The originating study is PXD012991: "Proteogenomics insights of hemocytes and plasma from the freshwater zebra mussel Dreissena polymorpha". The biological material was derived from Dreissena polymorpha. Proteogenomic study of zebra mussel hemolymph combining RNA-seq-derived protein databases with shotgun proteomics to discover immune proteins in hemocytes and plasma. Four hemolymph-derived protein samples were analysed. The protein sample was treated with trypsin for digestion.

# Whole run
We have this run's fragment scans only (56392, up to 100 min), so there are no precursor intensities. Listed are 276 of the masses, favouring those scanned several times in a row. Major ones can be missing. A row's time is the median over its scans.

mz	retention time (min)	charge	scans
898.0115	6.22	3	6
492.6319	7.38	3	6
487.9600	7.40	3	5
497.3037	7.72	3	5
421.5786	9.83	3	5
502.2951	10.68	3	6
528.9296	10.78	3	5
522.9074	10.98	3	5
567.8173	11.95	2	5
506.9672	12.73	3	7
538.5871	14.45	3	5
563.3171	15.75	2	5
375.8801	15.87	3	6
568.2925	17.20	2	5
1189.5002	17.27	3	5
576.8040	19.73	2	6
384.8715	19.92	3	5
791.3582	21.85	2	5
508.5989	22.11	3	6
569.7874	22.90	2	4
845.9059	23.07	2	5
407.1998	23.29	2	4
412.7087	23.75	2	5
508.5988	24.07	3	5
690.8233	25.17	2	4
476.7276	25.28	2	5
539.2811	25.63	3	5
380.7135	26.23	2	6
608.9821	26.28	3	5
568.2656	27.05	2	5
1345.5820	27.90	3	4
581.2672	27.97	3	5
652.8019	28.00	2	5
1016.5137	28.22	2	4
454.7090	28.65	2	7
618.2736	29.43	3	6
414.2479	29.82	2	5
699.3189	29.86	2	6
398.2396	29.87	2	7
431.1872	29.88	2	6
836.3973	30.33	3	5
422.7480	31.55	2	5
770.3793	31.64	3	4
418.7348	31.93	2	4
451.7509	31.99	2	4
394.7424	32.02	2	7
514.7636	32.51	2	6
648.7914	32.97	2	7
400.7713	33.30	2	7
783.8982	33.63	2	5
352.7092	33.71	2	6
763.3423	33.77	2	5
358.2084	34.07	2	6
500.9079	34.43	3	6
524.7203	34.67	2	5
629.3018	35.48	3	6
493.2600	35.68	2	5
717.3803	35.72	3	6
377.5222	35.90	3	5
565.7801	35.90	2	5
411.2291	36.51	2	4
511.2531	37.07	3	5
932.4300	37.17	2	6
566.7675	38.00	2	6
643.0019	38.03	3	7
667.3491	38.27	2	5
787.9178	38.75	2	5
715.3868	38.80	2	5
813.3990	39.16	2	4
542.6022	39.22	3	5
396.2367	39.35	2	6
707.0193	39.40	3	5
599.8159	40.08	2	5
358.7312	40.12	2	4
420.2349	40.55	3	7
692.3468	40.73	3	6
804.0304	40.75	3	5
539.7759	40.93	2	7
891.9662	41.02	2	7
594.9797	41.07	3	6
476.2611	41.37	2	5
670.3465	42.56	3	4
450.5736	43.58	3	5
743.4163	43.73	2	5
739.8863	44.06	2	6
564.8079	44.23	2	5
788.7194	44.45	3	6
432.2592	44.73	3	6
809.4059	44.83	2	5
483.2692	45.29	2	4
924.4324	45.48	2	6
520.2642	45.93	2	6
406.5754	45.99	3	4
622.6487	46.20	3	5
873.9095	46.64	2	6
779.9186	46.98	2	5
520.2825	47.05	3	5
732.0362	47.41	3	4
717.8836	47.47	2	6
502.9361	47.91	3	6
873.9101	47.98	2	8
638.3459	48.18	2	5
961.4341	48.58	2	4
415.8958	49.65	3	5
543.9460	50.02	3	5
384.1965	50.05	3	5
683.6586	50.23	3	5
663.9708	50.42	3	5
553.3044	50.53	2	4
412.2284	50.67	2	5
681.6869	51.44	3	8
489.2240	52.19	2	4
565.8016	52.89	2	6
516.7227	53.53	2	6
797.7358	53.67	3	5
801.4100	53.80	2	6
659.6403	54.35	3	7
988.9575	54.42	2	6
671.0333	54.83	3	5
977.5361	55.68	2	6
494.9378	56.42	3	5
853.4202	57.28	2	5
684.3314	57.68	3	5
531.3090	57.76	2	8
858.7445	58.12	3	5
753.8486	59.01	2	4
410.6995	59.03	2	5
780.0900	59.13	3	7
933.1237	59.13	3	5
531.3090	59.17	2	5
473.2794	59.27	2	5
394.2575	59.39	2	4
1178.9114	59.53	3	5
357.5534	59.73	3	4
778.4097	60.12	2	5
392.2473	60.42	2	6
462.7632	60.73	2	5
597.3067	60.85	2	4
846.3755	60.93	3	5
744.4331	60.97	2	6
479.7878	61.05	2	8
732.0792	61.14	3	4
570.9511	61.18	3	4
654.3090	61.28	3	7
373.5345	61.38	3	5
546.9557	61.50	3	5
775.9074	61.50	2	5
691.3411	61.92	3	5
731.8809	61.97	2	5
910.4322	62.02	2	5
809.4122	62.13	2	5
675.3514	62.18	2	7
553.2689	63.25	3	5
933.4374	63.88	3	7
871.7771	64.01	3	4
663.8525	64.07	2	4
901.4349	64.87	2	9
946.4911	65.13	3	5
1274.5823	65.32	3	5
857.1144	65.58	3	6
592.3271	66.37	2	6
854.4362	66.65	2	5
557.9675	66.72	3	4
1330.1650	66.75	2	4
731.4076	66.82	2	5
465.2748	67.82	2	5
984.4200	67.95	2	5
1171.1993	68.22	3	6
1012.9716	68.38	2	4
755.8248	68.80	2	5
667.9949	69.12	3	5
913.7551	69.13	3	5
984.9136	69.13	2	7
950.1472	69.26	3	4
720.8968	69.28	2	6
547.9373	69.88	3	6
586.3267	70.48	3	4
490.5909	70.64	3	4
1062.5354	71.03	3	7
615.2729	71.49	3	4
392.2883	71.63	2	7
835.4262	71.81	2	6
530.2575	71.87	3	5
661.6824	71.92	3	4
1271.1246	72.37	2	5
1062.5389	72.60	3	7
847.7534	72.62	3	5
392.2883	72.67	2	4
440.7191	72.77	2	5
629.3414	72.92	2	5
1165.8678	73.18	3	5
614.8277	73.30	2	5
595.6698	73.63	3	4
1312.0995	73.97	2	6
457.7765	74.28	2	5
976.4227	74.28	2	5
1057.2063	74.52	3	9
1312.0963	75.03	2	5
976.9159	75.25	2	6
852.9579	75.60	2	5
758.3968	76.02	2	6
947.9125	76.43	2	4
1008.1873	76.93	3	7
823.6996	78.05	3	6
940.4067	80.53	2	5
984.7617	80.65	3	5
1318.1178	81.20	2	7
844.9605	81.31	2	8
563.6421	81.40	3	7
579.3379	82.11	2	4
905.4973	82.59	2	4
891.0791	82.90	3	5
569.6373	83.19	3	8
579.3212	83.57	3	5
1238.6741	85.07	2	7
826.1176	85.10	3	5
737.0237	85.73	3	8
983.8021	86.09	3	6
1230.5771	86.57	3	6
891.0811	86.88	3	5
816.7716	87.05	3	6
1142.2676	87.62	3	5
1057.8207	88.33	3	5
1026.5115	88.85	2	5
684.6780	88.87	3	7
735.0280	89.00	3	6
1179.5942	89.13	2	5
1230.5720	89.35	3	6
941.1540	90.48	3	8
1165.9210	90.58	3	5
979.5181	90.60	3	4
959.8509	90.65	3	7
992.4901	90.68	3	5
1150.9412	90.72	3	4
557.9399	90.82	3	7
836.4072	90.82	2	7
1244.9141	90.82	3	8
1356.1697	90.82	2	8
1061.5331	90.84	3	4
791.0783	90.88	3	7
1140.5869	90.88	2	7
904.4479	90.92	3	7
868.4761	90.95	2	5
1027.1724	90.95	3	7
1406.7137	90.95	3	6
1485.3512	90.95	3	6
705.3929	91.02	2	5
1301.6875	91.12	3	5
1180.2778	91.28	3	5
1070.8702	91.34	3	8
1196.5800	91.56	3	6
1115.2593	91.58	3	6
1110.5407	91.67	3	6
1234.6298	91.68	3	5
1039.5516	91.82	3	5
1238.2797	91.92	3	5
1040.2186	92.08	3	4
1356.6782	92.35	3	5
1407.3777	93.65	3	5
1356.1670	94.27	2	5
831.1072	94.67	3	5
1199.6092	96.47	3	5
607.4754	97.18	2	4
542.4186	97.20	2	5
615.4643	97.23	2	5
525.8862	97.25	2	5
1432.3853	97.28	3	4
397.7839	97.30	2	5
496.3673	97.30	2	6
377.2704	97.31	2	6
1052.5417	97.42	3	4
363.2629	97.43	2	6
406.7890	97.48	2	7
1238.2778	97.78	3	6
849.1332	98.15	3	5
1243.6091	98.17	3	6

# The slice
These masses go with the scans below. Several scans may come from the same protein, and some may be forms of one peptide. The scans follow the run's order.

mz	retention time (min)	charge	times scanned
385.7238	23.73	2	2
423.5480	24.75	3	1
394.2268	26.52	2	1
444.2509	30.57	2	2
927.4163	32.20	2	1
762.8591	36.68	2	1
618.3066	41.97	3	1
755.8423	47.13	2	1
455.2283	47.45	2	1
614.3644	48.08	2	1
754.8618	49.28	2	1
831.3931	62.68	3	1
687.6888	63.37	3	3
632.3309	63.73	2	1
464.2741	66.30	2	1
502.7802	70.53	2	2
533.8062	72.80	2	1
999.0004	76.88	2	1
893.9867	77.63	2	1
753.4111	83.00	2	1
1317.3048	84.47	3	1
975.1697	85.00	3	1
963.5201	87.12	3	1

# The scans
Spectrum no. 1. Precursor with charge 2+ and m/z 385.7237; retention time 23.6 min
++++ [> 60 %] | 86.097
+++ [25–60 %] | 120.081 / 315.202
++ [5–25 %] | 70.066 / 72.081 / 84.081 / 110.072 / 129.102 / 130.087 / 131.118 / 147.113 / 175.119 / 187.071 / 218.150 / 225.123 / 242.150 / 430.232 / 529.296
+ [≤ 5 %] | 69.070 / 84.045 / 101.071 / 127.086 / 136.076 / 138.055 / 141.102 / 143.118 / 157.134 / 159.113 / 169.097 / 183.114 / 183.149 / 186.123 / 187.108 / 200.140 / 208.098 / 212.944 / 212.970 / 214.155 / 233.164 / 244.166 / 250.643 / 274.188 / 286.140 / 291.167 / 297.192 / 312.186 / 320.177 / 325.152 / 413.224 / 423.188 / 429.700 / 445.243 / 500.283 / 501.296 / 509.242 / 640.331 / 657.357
Peptide call: IQVDPAK (99%)
Peak assignments:
* 70.066 = P immonium
* 72.081 = V immonium
* 84.045 = Q-17 immonium
* 84.081 = K-17 immonium
* 86.097 = L/I immonium
* 101.071 = Q immonium
* 129.102 = y1-18
* 130.087 = y1-17
* 141.102 = internal PA-28
* 147.113 = y1
* 169.097 = internal PA
* 200.140 = y2-18
* 214.155 = a2
* 218.150 = y2
* 225.123 = b2-17
* 242.150 = b2
* 297.192 = y3-18
* 315.202 = y3
* 320.177 = y6-18^2
* 430.232 = y4
* 529.296 = y5
* 640.331 = y6-17
* 657.357 = y6

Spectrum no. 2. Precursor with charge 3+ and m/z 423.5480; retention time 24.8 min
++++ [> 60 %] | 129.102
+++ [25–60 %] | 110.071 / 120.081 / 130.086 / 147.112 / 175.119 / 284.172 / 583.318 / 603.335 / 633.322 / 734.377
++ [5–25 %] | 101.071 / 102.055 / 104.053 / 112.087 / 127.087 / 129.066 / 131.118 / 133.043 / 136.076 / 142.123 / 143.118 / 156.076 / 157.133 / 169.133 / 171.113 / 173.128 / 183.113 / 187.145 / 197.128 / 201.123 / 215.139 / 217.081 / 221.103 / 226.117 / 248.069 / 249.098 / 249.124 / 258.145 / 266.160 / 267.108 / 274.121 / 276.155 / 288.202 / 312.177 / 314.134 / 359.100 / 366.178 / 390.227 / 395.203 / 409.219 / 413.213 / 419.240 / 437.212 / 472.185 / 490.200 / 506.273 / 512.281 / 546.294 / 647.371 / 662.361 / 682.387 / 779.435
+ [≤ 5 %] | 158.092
Peptide call: LC(cam)SEPVAVEHK (99%)
Peak assignments:
* 102.055 = E immonium
* 110.071 = H immonium
* 129.102 = y1-18
* 130.086 = y1-17
* 133.043 = C(cam) immonium
* 147.112 = y1
* 266.160 = y2-18
* 274.121 = b2
* 284.172 = y2
* 314.134 = internal SEP
* 366.178 = internal VEH
* 390.227 = y7^2
* 395.203 = y3-18
* 413.213 = y3
* 437.212 = internal AVEH
* 472.185 = b4-18
* 490.200 = b4
* 512.281 = y4
* 583.318 = y5
* 682.387 = y6
* 779.435 = y7

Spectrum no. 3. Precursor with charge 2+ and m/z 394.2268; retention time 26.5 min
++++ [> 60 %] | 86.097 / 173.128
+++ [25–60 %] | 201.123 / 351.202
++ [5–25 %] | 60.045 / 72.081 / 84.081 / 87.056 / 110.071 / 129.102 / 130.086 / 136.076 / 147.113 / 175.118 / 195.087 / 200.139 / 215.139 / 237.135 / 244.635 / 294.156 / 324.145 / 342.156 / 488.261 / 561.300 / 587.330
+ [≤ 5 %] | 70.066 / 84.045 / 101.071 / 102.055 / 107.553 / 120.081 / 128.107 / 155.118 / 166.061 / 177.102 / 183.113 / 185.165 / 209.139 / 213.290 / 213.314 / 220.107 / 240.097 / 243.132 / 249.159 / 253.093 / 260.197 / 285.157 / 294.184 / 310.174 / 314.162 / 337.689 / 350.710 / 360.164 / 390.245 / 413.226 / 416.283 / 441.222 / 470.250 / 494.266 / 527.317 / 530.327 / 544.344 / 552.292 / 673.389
Peptide call: SLVHGFK (99%)
Peak assignments:
* 60.045 = a1
* 72.081 = V immonium
* 84.081 = K-17 immonium
* 86.097 = L/I immonium
* 110.071 = H immonium
* 120.081 = F immonium
* 129.102 = y1-18
* 130.086 = y1-17
* 147.113 = y1
* 173.128 = a2
* 183.113 = b2-18
* 195.087 = internal HG
* 201.123 = b2
* 209.139 = internal VH-28
* 237.135 = internal VH
* 244.635 = y4^2
* 294.156 = internal VHG
* 294.184 = y2
* 342.156 = internal HGF
* 350.710 = y6^2
* 351.202 = y3
* 441.222 = internal VHGF
* 470.250 = y4-18
* 488.261 = y4
* 494.266 = b5
* 587.330 = y5

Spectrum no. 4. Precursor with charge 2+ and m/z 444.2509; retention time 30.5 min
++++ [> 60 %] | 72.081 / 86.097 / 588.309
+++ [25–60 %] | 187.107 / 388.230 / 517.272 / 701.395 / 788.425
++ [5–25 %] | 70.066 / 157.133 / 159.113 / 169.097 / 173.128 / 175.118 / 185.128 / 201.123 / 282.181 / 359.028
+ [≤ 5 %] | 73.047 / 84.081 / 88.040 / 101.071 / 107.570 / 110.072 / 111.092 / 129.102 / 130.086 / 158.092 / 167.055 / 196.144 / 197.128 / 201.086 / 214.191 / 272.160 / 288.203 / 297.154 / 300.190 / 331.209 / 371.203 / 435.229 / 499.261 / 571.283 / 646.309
Peptide call: VSIAEGGVR (99%)
Peak assignments:
* 72.081 = V immonium
* 86.097 = L/I immonium
* 157.133 = internal IA-28
* 158.092 = y1-17
* 159.113 = a2
* 169.097 = b2-18
* 173.128 = internal SI-28
* 175.118 = y1
* 185.128 = internal IA
* 187.107 = b2
* 201.086 = internal AE
* 201.123 = internal SI
* 272.160 = internal SIA
* 282.181 = b3-18
* 300.190 = b3
* 331.209 = y3
* 371.203 = y4-17
* 388.230 = y4
* 499.261 = y5-18
* 517.272 = y5
* 571.283 = y6-17
* 588.309 = y6
* 701.395 = y7
* 788.425 = y8

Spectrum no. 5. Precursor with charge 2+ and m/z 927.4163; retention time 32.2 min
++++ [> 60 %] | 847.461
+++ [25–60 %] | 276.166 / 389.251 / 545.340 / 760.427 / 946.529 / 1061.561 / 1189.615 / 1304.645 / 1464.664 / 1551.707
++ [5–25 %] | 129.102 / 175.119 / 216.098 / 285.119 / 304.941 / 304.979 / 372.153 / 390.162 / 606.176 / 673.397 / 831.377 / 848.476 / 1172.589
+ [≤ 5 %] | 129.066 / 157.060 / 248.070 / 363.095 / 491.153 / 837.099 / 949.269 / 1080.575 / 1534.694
Peptide call: SSQSC(cam)DQDVSSQGVITR (99%)
Peak assignments:
* 157.060 = b2-18
* 175.119 = y1
* 216.098 = internal SQ
* 248.070 = internal SC(cam)
* 276.166 = y2
* 285.119 = b3-18
* 363.095 = internal SC(cam)D
* 372.153 = b4-18
* 389.251 = y3
* 390.162 = b4
* 491.153 = internal QSC(cam)D
* 545.340 = y5
* 673.397 = y6
* 760.427 = y7
* 831.377 = y15-18^2
* 847.461 = y8
* 946.529 = y9
* 1061.561 = y10
* 1172.589 = y11-17
* 1189.615 = y11
* 1304.645 = y12
* 1464.664 = y13
* 1551.707 = y14

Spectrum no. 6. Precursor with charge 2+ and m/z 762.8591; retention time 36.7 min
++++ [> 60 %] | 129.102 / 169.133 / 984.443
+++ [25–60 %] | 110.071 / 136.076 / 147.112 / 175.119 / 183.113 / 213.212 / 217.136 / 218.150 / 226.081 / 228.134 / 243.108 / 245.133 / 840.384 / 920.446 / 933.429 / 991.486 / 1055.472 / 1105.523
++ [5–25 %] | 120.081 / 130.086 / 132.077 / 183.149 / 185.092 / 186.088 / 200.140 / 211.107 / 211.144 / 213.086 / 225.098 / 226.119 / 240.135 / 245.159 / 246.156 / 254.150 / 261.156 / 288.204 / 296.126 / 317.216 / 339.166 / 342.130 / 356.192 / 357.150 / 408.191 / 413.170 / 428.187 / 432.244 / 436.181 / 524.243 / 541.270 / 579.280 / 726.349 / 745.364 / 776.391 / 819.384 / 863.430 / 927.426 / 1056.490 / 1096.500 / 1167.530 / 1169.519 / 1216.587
Peptide call: LNQNAGSNFM(ox)DVAK (99%)
Peak assignments:
* 120.081 = F immonium
* 129.102 = y1-18
* 130.086 = y1-17
* 147.112 = y1
* 200.140 = a2
* 211.107 = b2-17
* 218.150 = y2
* 228.134 = b2
* 243.108 = internal NAG
* 317.216 = y3
* 339.166 = b3-17
* 356.192 = b3
* 357.150 = internal NQN
* 428.187 = internal NQNA
* 432.244 = y4
* 524.243 = b5-17
* 541.270 = b5
* 579.280 = y5
* 726.349 = y6
* 776.391 = y7-64
* 840.384 = y7
* 920.446 = y9-64
* 927.426 = y8
* 984.443 = y9
* 991.486 = y10-64
* 1055.472 = y10
* 1105.523 = y11-64
* 1169.519 = y11

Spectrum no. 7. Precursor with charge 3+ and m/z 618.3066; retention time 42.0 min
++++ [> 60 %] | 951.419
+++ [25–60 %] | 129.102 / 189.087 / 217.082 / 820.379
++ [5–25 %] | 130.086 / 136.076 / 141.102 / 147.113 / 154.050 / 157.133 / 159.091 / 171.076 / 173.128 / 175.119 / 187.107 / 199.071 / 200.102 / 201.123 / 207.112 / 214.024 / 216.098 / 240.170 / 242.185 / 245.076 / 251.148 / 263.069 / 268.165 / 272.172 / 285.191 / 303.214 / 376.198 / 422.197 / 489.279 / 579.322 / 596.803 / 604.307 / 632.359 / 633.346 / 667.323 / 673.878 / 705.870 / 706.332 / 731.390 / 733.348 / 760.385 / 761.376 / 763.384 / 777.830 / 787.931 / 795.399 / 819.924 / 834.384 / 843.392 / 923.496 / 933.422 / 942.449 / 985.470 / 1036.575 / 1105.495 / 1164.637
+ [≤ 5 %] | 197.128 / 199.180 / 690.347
Peptide call: DEQQSPILVHC(cam)SAGVGR (90%)
Peak assignments:
* 175.119 = y1
* 217.082 = a2
* 245.076 = b2
* 422.197 = y8^2
* 633.346 = y12^2
* 706.332 = y7
* 733.348 = b13^2
* 843.392 = y8
* 942.449 = y9
Likely interfering peptide: SEIDM(ox)VQIKSEFERK (3+), giving y1 147.113, y2 303.214, y4 579.322, y6 795.399, y7 923.496, y8 1036.575, y9 1164.637

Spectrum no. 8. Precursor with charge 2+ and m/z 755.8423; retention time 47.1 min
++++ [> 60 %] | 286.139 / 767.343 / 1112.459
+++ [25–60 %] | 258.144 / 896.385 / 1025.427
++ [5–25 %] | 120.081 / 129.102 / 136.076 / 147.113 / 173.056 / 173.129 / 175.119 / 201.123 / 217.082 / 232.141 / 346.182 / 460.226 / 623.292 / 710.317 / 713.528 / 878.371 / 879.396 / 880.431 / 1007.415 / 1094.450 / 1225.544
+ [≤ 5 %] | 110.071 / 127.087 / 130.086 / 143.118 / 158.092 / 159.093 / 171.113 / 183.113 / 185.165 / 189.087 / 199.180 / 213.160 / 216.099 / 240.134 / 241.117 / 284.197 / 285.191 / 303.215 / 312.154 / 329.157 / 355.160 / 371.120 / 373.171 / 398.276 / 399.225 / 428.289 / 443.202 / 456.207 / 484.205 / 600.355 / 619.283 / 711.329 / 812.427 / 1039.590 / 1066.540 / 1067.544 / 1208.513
Peptide call: DGLLSEEGSYNNGR (99%)
Peak assignments:
* 136.076 = Y immonium
* 143.118 = internal GL-28
* 158.092 = y1-17
* 171.113 = internal GL
* 173.056 = b2
* 173.129 = internal LS-28
* 175.119 = y1
* 183.113 = internal LS-18
* 189.087 = internal SE-28
* 201.123 = internal LS
* 217.082 = internal SE
* 232.141 = y2
* 258.144 = a3
* 284.197 = internal GLL
* 286.139 = b3
* 329.157 = y3-17
* 346.182 = y3
* 399.225 = b4
* 443.202 = y4-17
* 460.226 = y4
* 623.292 = y5
* 710.317 = y6
* 767.343 = y7
* 878.371 = y8-18
* 896.385 = y8
* 1007.415 = y9-18
* 1025.427 = y9
* 1094.450 = y10-18
* 1112.459 = y10
* 1208.513 = y11-17
* 1225.544 = y11

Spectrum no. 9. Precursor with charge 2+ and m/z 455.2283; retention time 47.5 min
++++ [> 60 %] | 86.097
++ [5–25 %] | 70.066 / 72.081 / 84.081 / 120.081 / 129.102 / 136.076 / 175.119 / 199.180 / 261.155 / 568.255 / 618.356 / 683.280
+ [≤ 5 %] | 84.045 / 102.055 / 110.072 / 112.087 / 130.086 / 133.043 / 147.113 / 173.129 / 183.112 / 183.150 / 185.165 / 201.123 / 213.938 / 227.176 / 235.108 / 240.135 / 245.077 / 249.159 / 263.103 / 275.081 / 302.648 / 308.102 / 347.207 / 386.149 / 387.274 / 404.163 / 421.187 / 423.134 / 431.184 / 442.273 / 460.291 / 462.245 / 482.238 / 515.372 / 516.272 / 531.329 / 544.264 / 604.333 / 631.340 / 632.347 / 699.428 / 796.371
Peptide call: LLDFC(cam)NK (95%)
Peak assignments:
* 84.081 = K-17 immonium
* 86.097 = L/I immonium
* 120.081 = F immonium
* 129.102 = y1-18
* 130.086 = y1-17
* 133.043 = C(cam) immonium
* 147.113 = y1
* 199.180 = a2
* 227.176 = b2
* 235.108 = internal DF-28
* 261.155 = y2
* 263.103 = internal DF
* 275.081 = internal C(cam)N
* 404.163 = y3-17
* 421.187 = y3
* 423.134 = internal DFC(cam)
* 568.255 = y4
* 683.280 = y5
* 796.371 = y6

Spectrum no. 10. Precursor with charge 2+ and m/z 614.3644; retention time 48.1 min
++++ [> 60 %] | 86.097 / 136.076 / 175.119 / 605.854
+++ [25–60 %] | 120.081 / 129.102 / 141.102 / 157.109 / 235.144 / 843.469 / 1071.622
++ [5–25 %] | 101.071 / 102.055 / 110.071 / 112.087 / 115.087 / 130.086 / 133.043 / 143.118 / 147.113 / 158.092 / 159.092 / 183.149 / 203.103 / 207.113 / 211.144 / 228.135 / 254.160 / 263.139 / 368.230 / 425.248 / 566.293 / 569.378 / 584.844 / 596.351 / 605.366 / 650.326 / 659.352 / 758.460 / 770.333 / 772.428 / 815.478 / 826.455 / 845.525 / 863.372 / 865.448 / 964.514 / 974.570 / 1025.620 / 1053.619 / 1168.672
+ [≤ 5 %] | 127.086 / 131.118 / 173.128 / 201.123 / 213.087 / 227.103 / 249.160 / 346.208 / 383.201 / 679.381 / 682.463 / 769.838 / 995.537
Peptide call: RPEYILAPIR (99%)
Peak assignments:
* 86.097 = L/I immonium
* 102.055 = E immonium
* 112.087 = R-17 immonium
* 136.076 = Y immonium
* 157.109 = y1-18
* 158.092 = y1-17
* 175.119 = y1
* 183.149 = internal PI-28
* 211.144 = internal PI
* 227.103 = internal PE
* 254.160 = b2
* 368.230 = y3-17
* 383.201 = b3
* 569.378 = y5
* 605.366 = precursor-18^2
* 605.854 = precursor-17^2
* 659.352 = b5
* 682.463 = y6
* 772.428 = b6
* 815.478 = a7
* 826.455 = b7-17
* 843.469 = b7
* 845.525 = y7
* 974.570 = y8
* 1025.620 = a9
* 1053.619 = b9
* 1071.622 = y9

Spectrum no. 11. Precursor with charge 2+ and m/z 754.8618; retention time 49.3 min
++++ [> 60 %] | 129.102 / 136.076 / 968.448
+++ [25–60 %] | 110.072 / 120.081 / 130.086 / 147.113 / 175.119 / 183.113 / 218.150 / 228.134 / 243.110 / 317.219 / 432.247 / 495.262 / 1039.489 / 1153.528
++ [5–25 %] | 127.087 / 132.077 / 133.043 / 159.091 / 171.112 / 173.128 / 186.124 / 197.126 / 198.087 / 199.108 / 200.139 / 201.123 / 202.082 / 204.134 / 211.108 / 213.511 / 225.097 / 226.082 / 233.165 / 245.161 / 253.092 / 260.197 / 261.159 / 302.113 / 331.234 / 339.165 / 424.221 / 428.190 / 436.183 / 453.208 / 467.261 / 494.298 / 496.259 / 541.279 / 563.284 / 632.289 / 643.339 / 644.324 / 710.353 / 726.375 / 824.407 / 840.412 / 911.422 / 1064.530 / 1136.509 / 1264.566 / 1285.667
Compared with scan 6, the neutral mass is about 15.99 Da lighter. Shared peaks include that scan's b2, b5, y1, y2, y3 and y4. Shifted by that mass: that scan's y5 to 563.284, y6 to 710.353, y7 to 824.407, y8 to 911.422, y9 to 968.448.
Peptide call: LNQNAGSNFMDVAK (99%)
Peak assignments:
* 120.081 = F immonium
* 129.102 = y1-18
* 130.086 = y1-17
* 147.113 = y1
* 171.112 = internal VA
* 200.139 = a2
* 201.123 = y2-17
* 202.082 = internal SN
* 211.108 = b2-17
* 218.150 = y2
* 228.134 = b2
* 243.110 = internal NQ
* 317.219 = y3
* 339.165 = b3-17
* 428.190 = internal NQNA
* 432.247 = y4
* 453.208 = b4-17
* 541.279 = b5
* 563.284 = y5
* 632.289 = y12-18^2
* 710.353 = y6
* 824.407 = y7
* 911.422 = y8
* 968.448 = y9
* 1039.489 = y10
* 1136.509 = y11-17
* 1153.528 = y11
* 1264.566 = y12-17

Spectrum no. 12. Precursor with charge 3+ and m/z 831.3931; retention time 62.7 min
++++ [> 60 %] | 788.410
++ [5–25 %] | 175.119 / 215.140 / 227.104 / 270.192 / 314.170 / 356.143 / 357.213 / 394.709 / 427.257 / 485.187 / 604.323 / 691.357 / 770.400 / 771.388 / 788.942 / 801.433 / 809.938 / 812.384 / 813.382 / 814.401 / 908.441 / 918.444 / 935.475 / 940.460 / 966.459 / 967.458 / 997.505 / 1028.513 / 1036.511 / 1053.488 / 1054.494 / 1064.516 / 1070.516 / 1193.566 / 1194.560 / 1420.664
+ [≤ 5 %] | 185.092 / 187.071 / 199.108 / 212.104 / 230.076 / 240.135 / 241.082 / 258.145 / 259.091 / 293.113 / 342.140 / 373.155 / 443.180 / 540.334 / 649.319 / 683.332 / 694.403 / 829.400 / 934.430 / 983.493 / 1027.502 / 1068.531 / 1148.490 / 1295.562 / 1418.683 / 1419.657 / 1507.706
Peptide call: RLPGVGNSTDAQFDDPNYYSFK isolated at M+1 (85%); else none of these (15%)
Peak assignments:
* 175.119 = b3-18^2
* 270.192 = b2
* 694.403 = b7
* 918.444 = y7
* 997.505 = b10
* 1068.531 = b11
* 1148.490 = y9
* 1295.562 = y10

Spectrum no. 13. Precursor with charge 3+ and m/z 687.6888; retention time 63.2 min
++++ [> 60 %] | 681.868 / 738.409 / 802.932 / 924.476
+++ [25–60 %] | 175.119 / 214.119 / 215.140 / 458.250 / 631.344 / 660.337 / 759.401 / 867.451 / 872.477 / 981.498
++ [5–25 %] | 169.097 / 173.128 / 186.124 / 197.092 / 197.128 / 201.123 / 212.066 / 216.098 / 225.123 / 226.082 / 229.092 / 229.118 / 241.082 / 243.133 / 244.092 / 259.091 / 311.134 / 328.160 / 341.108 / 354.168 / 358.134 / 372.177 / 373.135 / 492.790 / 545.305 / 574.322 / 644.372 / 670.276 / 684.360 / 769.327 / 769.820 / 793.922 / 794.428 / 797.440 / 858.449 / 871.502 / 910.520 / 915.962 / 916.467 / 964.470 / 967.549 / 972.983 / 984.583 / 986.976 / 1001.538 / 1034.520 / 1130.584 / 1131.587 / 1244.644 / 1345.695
Peptide call: VNNEELTNYGLISRPWR (99%)
Peak assignments:
* 173.128 = internal IS-28
* 175.119 = y1
* 186.124 = a2
* 197.092 = b2-17
* 197.128 = internal LT-18
* 201.123 = internal IS
* 214.119 = b2
* 215.140 = internal LT
* 216.098 = internal TN
* 225.123 = internal EL-18
* 226.082 = internal NE-18
* 229.092 = internal NN
* 241.082 = internal EE-18
* 243.133 = internal EL
* 244.092 = internal NE
* 259.091 = internal EE
* 311.134 = b3-17
* 328.160 = b3
* 354.168 = internal EEL-18
* 358.134 = internal NNE
* 372.177 = internal EEL
* 373.135 = internal NEE
* 458.250 = y3
* 492.790 = y8^2
* 574.322 = y9^2
* 631.344 = y10^2
* 681.868 = y11^2
* 684.360 = y5-17
* 738.409 = y12^2
* 793.922 = y13-18^2
* 794.428 = y13-18^2 isotope
* 797.440 = y6-17
* 802.932 = y13^2
* 858.449 = y14-18^2
* 867.451 = y14^2
* 910.520 = y7-17
* 915.962 = y15-17^2
* 916.467 = y15-17^2 isotope
* 924.476 = y15^2
* 967.549 = y8-17
* 972.983 = y16-17^2
* 981.498 = y16^2
* 984.583 = y8
* 1244.644 = y10-17
* 1345.695 = y11-17

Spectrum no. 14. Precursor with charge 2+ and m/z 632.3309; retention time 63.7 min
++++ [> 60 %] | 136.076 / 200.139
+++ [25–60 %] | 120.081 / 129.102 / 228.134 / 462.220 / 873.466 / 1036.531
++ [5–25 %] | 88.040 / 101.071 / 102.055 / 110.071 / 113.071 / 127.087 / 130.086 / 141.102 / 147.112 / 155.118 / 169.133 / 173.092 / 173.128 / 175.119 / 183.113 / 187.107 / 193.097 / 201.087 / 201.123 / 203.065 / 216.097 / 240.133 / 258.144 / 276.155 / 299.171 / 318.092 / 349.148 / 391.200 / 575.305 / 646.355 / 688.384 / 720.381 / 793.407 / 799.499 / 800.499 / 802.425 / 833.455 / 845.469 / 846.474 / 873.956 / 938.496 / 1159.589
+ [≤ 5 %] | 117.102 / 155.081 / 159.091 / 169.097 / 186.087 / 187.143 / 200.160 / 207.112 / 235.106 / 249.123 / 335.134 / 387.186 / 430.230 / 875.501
Peptide call: NLYANLLGEEK (99%)
Peak assignments:
* 102.055 = E immonium
* 129.102 = y1-18
* 130.086 = y1-17
* 136.076 = Y immonium
* 147.112 = y1
* 186.087 = internal AN
* 200.139 = a2
* 207.112 = internal YA-28
* 228.134 = b2
* 235.106 = internal YA
* 258.144 = y2-18
* 276.155 = y2
* 299.171 = internal ANL
* 349.148 = internal YAN
* 387.186 = y3-18
* 391.200 = b3
* 462.220 = y4
* 575.305 = y5
* 688.384 = y6
* 802.425 = y7
* 873.466 = y8
* 1036.531 = y9

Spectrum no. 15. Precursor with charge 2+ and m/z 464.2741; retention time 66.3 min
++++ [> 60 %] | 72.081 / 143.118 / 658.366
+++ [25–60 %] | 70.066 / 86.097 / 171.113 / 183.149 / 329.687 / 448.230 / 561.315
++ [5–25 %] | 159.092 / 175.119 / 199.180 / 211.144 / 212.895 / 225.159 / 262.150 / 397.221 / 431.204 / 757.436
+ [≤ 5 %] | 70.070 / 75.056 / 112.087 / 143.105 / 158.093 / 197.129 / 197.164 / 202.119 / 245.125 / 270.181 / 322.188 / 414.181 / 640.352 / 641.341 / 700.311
Peptide call: GIVPLWSR (99%)
Peak assignments:
* 70.066 = P immonium
* 72.081 = V immonium
* 86.097 = L/I immonium
* 112.087 = R-17 immonium
* 143.118 = a2
* 158.093 = y1-17
* 159.092 = W immonium
* 171.113 = b2
* 175.119 = y1
* 183.149 = internal PL-28
* 197.129 = internal VP
* 211.144 = internal PL
* 245.125 = y2-17
* 262.150 = y2
* 270.181 = b3
* 329.687 = y5^2
* 397.221 = internal PLW
* 431.204 = y3-17
* 448.230 = y3
* 561.315 = y4
* 640.352 = y5-18
* 641.341 = y5-17
* 658.366 = y5
* 757.436 = y6

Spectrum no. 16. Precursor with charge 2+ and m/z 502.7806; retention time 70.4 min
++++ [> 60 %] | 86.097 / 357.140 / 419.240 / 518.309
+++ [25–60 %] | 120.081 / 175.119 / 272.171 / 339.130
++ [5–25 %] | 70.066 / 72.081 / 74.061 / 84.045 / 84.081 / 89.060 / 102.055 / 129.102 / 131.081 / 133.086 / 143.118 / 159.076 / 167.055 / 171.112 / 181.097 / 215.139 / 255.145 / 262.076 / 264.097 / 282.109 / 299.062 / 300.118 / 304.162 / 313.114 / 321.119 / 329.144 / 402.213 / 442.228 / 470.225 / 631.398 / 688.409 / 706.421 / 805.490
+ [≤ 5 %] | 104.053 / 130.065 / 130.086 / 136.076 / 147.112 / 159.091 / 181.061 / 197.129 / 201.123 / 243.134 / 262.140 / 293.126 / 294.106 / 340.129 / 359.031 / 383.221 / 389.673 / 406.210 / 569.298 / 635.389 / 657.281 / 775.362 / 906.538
Peptide call: no confident match

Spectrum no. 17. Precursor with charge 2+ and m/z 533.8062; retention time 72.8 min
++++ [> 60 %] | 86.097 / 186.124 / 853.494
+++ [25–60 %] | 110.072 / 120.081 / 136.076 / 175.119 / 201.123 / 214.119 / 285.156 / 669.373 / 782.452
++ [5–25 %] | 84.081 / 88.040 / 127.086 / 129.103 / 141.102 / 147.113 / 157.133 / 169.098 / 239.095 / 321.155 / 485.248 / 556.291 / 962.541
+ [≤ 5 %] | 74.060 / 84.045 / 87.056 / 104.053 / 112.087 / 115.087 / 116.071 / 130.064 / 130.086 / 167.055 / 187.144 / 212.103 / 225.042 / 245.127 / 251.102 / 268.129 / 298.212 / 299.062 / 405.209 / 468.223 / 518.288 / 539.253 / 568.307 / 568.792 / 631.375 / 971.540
Peptide call: NVAIVK(carb)DHK (85%); else none of these (15%)
Peak assignments:
* 84.081 = K-17 immonium
* 86.097 = L/I immonium
* 87.056 = a1
* 88.040 = D immonium
* 110.072 = H immonium
* 129.103 = y1-18
* 130.086 = y1-17
* 147.113 = y1
* 186.124 = a2
* 214.119 = b2
* 268.129 = b3-17
* 285.156 = b3
* 669.373 = y5
* 782.452 = y6
* 853.494 = y7

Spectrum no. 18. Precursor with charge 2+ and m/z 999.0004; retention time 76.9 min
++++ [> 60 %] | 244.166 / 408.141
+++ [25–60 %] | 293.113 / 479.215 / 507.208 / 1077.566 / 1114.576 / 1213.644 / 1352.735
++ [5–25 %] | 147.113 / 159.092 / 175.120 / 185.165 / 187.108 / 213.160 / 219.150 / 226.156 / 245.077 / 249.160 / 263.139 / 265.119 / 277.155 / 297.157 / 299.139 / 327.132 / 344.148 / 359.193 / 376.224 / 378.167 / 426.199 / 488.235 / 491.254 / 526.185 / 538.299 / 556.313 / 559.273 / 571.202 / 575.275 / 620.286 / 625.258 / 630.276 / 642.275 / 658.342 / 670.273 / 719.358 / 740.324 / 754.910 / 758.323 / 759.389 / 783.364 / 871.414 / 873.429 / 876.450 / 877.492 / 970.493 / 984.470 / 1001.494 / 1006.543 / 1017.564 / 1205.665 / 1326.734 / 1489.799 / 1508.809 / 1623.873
Peptide call: LVWNSFDTFQGHLEFR isolated at M+1 (15%); else LYGSHIPRESSKSYTDR isolated at M+1 (10%); else none of these (75%)
The evidence is split between these peptides.
Peak assignments under the best match:
* 159.092 = W immonium
* 175.120 = y1
* 185.165 = a2
* 213.160 = b2
* 559.273 = y9-17^2

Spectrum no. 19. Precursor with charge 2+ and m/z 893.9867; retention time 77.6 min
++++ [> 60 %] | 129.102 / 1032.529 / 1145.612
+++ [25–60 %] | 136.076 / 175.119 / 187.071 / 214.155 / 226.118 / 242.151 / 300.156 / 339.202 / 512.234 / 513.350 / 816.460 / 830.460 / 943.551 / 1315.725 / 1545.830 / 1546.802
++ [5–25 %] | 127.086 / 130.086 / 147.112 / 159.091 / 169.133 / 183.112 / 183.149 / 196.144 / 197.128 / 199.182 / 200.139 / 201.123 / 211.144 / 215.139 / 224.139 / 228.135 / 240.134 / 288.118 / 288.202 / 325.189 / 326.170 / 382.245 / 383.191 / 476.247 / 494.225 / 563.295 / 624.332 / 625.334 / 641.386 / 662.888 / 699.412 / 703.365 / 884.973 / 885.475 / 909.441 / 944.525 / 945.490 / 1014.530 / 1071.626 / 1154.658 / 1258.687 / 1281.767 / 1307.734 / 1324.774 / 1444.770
Peptide call: QLTEGLLSELQVTAER (90%)
Peak assignments:
* 175.119 = y1
* 183.112 = internal LS-18
* 187.071 = internal EG
* 197.128 = internal LT-18
* 200.139 = internal QV-28
* 201.123 = internal LS
* 214.155 = a2
* 215.139 = internal LT
* 224.139 = b2-18
* 228.135 = internal QV
* 242.151 = b2
* 288.118 = internal TEG
* 300.156 = internal EGL
* 325.189 = b3-18
* 326.170 = b3-17
* 476.247 = y4
* 512.234 = b5-17
* 624.332 = b6-18
* 703.365 = y6
* 816.460 = y7
* 884.973 = precursor-18^2
* 885.475 = precursor-17^2
* 945.490 = y8
* 1014.530 = y9-18
* 1032.529 = y9
* 1145.612 = y10
* 1258.687 = y11
* 1315.725 = y12
* 1444.770 = y13
* 1545.830 = y14

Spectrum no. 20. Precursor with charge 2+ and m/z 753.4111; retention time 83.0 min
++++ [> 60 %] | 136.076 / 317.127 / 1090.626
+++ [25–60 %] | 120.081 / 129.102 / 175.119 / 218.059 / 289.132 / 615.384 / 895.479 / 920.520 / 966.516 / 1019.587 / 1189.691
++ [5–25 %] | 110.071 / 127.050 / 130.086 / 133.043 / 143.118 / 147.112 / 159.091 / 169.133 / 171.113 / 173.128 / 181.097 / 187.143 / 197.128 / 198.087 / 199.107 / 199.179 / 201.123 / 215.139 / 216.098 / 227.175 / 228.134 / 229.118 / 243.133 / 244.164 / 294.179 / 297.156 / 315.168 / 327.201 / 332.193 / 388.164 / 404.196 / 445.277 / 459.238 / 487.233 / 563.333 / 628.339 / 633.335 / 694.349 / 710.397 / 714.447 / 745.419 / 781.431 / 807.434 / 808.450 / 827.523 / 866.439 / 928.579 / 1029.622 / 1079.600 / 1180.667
Peptide call: C(cam)GVVAVLINEIYR (95%)
Peak assignments:
* 133.043 = a1
* 136.076 = Y immonium
* 143.118 = internal VA-28
* 171.113 = internal VA
* 175.119 = y1
* 199.179 = internal LI-28
* 215.139 = internal EI-28
* 218.059 = b2
* 227.175 = internal LI
* 228.134 = internal IN
* 243.133 = internal EI
* 289.132 = a3
* 317.127 = b3
* 327.201 = internal GVVA
* 459.238 = a5
* 487.233 = b5
* 694.349 = y5
* 807.434 = y6
* 920.520 = y7
* 1019.587 = y8
* 1090.626 = y9
* 1189.691 = y10

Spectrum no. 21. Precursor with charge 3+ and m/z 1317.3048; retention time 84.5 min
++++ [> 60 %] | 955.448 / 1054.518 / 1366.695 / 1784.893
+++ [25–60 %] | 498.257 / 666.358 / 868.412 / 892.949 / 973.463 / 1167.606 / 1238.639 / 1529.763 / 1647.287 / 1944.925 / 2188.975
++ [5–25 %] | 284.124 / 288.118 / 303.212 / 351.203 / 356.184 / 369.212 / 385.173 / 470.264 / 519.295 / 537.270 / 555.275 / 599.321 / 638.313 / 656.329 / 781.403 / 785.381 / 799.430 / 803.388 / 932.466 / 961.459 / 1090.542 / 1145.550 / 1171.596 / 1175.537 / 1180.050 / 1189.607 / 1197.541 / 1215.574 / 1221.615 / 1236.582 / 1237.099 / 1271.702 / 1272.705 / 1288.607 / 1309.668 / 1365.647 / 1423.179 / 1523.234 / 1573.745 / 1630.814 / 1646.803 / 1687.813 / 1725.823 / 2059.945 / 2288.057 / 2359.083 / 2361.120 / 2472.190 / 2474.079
Peptide call: TGEPIGTFTSLDSAVLAVEDC(cam)PGTYGAALVSSDFSEKR isolated at M+2 (99%)
Peak assignments:
* 284.124 = internal GEP
* 288.118 = b3
* 303.212 = y2
* 369.212 = internal PIGT
* 385.173 = b4
* 470.264 = a5
* 498.257 = b5
* 519.295 = y4
* 537.270 = b6-18
* 555.275 = b6
* 638.313 = b7-18
* 656.329 = b7
* 666.358 = y5
* 785.381 = b8-18
* 803.388 = b8
* 868.412 = y7
* 892.949 = y17^2
* 955.448 = y8
* 973.463 = b10-18
* 1054.518 = y9
* 1167.606 = y10
* 1180.050 = y22^2
* 1221.615 = y11-17
* 1236.582 = y23^2
* 1238.639 = y11
* 1288.607 = b13-18
* 1309.668 = y12
* 1366.695 = y13
* 1529.763 = y14
* 1630.814 = y15
* 1646.803 = y31^2
* 1687.813 = y16
* 1725.823 = y33^2
* 1784.893 = y17
* 1944.925 = y18
* 2059.945 = y19
* 2188.975 = y20
* 2288.057 = y21
* 2359.083 = y22
* 2472.190 = y23

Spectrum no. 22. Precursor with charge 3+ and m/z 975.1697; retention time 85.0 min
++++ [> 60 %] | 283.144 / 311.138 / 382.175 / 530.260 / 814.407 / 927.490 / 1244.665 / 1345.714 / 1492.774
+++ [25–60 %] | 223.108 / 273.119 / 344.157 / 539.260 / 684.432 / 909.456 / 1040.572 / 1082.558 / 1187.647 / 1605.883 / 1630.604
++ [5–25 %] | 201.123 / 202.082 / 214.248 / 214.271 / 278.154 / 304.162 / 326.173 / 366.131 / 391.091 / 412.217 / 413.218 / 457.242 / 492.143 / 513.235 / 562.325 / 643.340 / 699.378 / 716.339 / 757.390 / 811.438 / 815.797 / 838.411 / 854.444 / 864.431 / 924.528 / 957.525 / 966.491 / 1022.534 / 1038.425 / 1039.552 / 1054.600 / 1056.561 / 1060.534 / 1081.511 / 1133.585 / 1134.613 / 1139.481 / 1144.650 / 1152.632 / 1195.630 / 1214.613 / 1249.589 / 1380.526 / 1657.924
Peptide call: YFALC(cam)GVGGVVSC(cam)GLTHTLM(ox)VPLDLVK isolated at M+1 (90%)
Peak assignments:
* 283.144 = a2
* 311.138 = b2
* 382.175 = b3
* 684.432 = y6
* 1056.561 = y20^2
* 1134.613 = y22^2
* 1144.650 = y10
* 1214.613 = y23^2

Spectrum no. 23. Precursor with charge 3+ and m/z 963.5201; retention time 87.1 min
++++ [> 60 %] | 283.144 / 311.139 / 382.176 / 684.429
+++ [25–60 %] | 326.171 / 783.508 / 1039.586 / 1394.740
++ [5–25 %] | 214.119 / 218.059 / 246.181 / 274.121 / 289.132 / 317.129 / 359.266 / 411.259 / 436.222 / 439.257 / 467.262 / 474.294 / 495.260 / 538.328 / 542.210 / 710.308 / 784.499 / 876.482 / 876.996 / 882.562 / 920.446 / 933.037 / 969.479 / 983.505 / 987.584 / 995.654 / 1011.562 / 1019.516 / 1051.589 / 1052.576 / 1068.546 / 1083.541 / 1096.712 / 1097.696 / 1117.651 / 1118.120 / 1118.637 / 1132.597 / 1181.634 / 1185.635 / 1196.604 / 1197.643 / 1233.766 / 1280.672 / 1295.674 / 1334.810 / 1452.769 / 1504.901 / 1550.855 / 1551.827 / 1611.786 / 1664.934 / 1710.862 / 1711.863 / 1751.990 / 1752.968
Peptide call: YFALC(cam)GVGGVLSC(cam)GLTHTLVVPLDLVK (99%)
Peak assignments:
* 214.119 = internal GVG
* 218.059 = internal C(cam)G
* 246.181 = y2
* 274.121 = internal LC(cam)
* 283.144 = a2
* 311.139 = b2
* 317.129 = internal C(cam)GV
* 326.171 = internal PLD
* 359.266 = y3
* 382.176 = b3
* 439.257 = internal PLDL
* 467.262 = a4
* 474.294 = y4
* 495.260 = b4
* 684.429 = y6
* 783.508 = y7
* 876.482 = y16^2
* 882.562 = y8
* 933.037 = y17^2
* 995.654 = y9
* 1039.586 = y20^2
* 1096.712 = y10
* 1117.651 = y22^2
* 1197.643 = y23^2
* 1233.766 = y11
* 1334.810 = y12
* 1504.901 = y14
* 1664.934 = y15
* 1751.990 = y16

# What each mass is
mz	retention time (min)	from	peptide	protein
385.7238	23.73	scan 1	IQVDPAK	Uncharacterized protein (A0A9D4MFE8)
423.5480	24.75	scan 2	LC(cam)SEPVAVEHK	NADP-dependent oxidoreductase domain-containing protein (A0A9D4S3C2)
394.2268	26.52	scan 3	SLVHGFK	a variant or close relative of Uncharacterized protein (A0A9D4MFE8)
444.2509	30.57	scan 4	VSIAEGGVR	Uncharacterized protein (A0A9D4MFE8)
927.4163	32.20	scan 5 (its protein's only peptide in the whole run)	SSQSC(cam)DQDVSSQGVITR	Uncharacterized protein (A0A9D4H8V6) (rests on one peptide)
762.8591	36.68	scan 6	LNQNAGSNFM(ox)DVAK	Uncharacterized protein (A0A9D4MFE8)
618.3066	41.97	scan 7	DEQQSPILVHC(cam)SAGVGR	Uncharacterized protein (A0A9D4ESD2)
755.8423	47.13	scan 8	DGLLSEEGSYNNGR	Ferric-chelate reductase 1 (A0A9D3Y9H5)
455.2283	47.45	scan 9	LLDFC(cam)NK	NADP-dependent oxidoreductase domain-containing protein (A0A9D4S3C2)
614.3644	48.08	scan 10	RPEYILAPIR	Ferric-chelate reductase 1 (A0A9D3Y9H5)
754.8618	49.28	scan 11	LNQNAGSNFMDVAK	Uncharacterized protein (A0A9D4MFE8)
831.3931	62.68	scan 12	RLPGVGNSTDAQFDDPNYYSFK isolated at M+1	Uncharacterized protein (A0A9D4ESD2)
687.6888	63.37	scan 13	VNNEELTNYGLISRPWR	Ferric-chelate reductase 1 (A0A9D3Y9H5)
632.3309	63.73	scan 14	NLYANLLGEEK	Uncharacterized protein (A0A9D4MFE8)
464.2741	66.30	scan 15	GIVPLWSR	Uncharacterized protein (A0A9D4MFE8)
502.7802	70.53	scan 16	no label	-
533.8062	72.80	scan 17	NVAIVK(carb)DHK	Phorbol-ester/DAG-type domain-containing protein (A0A9D4HVZ7)
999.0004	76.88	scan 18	LVWNSFDTFQGHLEFR isolated at M+1 (only a guess)	Ferric-chelate reductase 1 (A0A9D3Y9H5), if the peptide is right
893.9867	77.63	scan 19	QLTEGLLSELQVTAER	Exocyst complex component 8 (A0A9D4GQI3)
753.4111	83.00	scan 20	C(cam)GVVAVLINEIYR	Uncharacterized protein (A0A9D4ESD2)
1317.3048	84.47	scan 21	TGEPIGTFTSLDSAVLAVEDC(cam)PGTYGAALVSSDFSEKR isolated at M+2	Ferric-chelate reductase 1 (A0A9D3Y9H5)
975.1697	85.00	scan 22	YFALC(cam)GVGGVVSC(cam)GLTHTLM(ox)VPLDLVK isolated at M+1	Uncharacterized protein (A0A9D4MFE8)
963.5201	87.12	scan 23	YFALC(cam)GVGGVLSC(cam)GLTHTLVVPLDLVK	a variant or close relative of Uncharacterized protein (A0A9D4MFE8)

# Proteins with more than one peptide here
- Scans 1, 3, 4, 6, 11, 14, 15, 22 and 23: 8 peptides of Uncharacterized protein (DPMN_000469, A0A9D4MFE8) or of its close relatives.
- Scans 2 and 9: 2 peptides of NADP-dependent oxidoreductase domain-containing protein (DPMN_014309, A0A9D4S3C2). These scans cover residues 198-204 and 304-314 of its 322 residues.
- Scans 7, 12 and 20: 3 peptides of Uncharacterized protein (DPMN_163532, A0A9D4ESD2). These scans cover residues 506-527, 722-738 and 1025-1037 of its 1075 residues.
- Scans 8, 10, 13 and 21: 4 peptides of Ferric-chelate reductase 1 (DPMN_083822, A0A9D3Y9H5). These scans cover residues 98-135, 185-194, 297-310 and 321-337 of its 479 residues. Scan 18 may belong here too.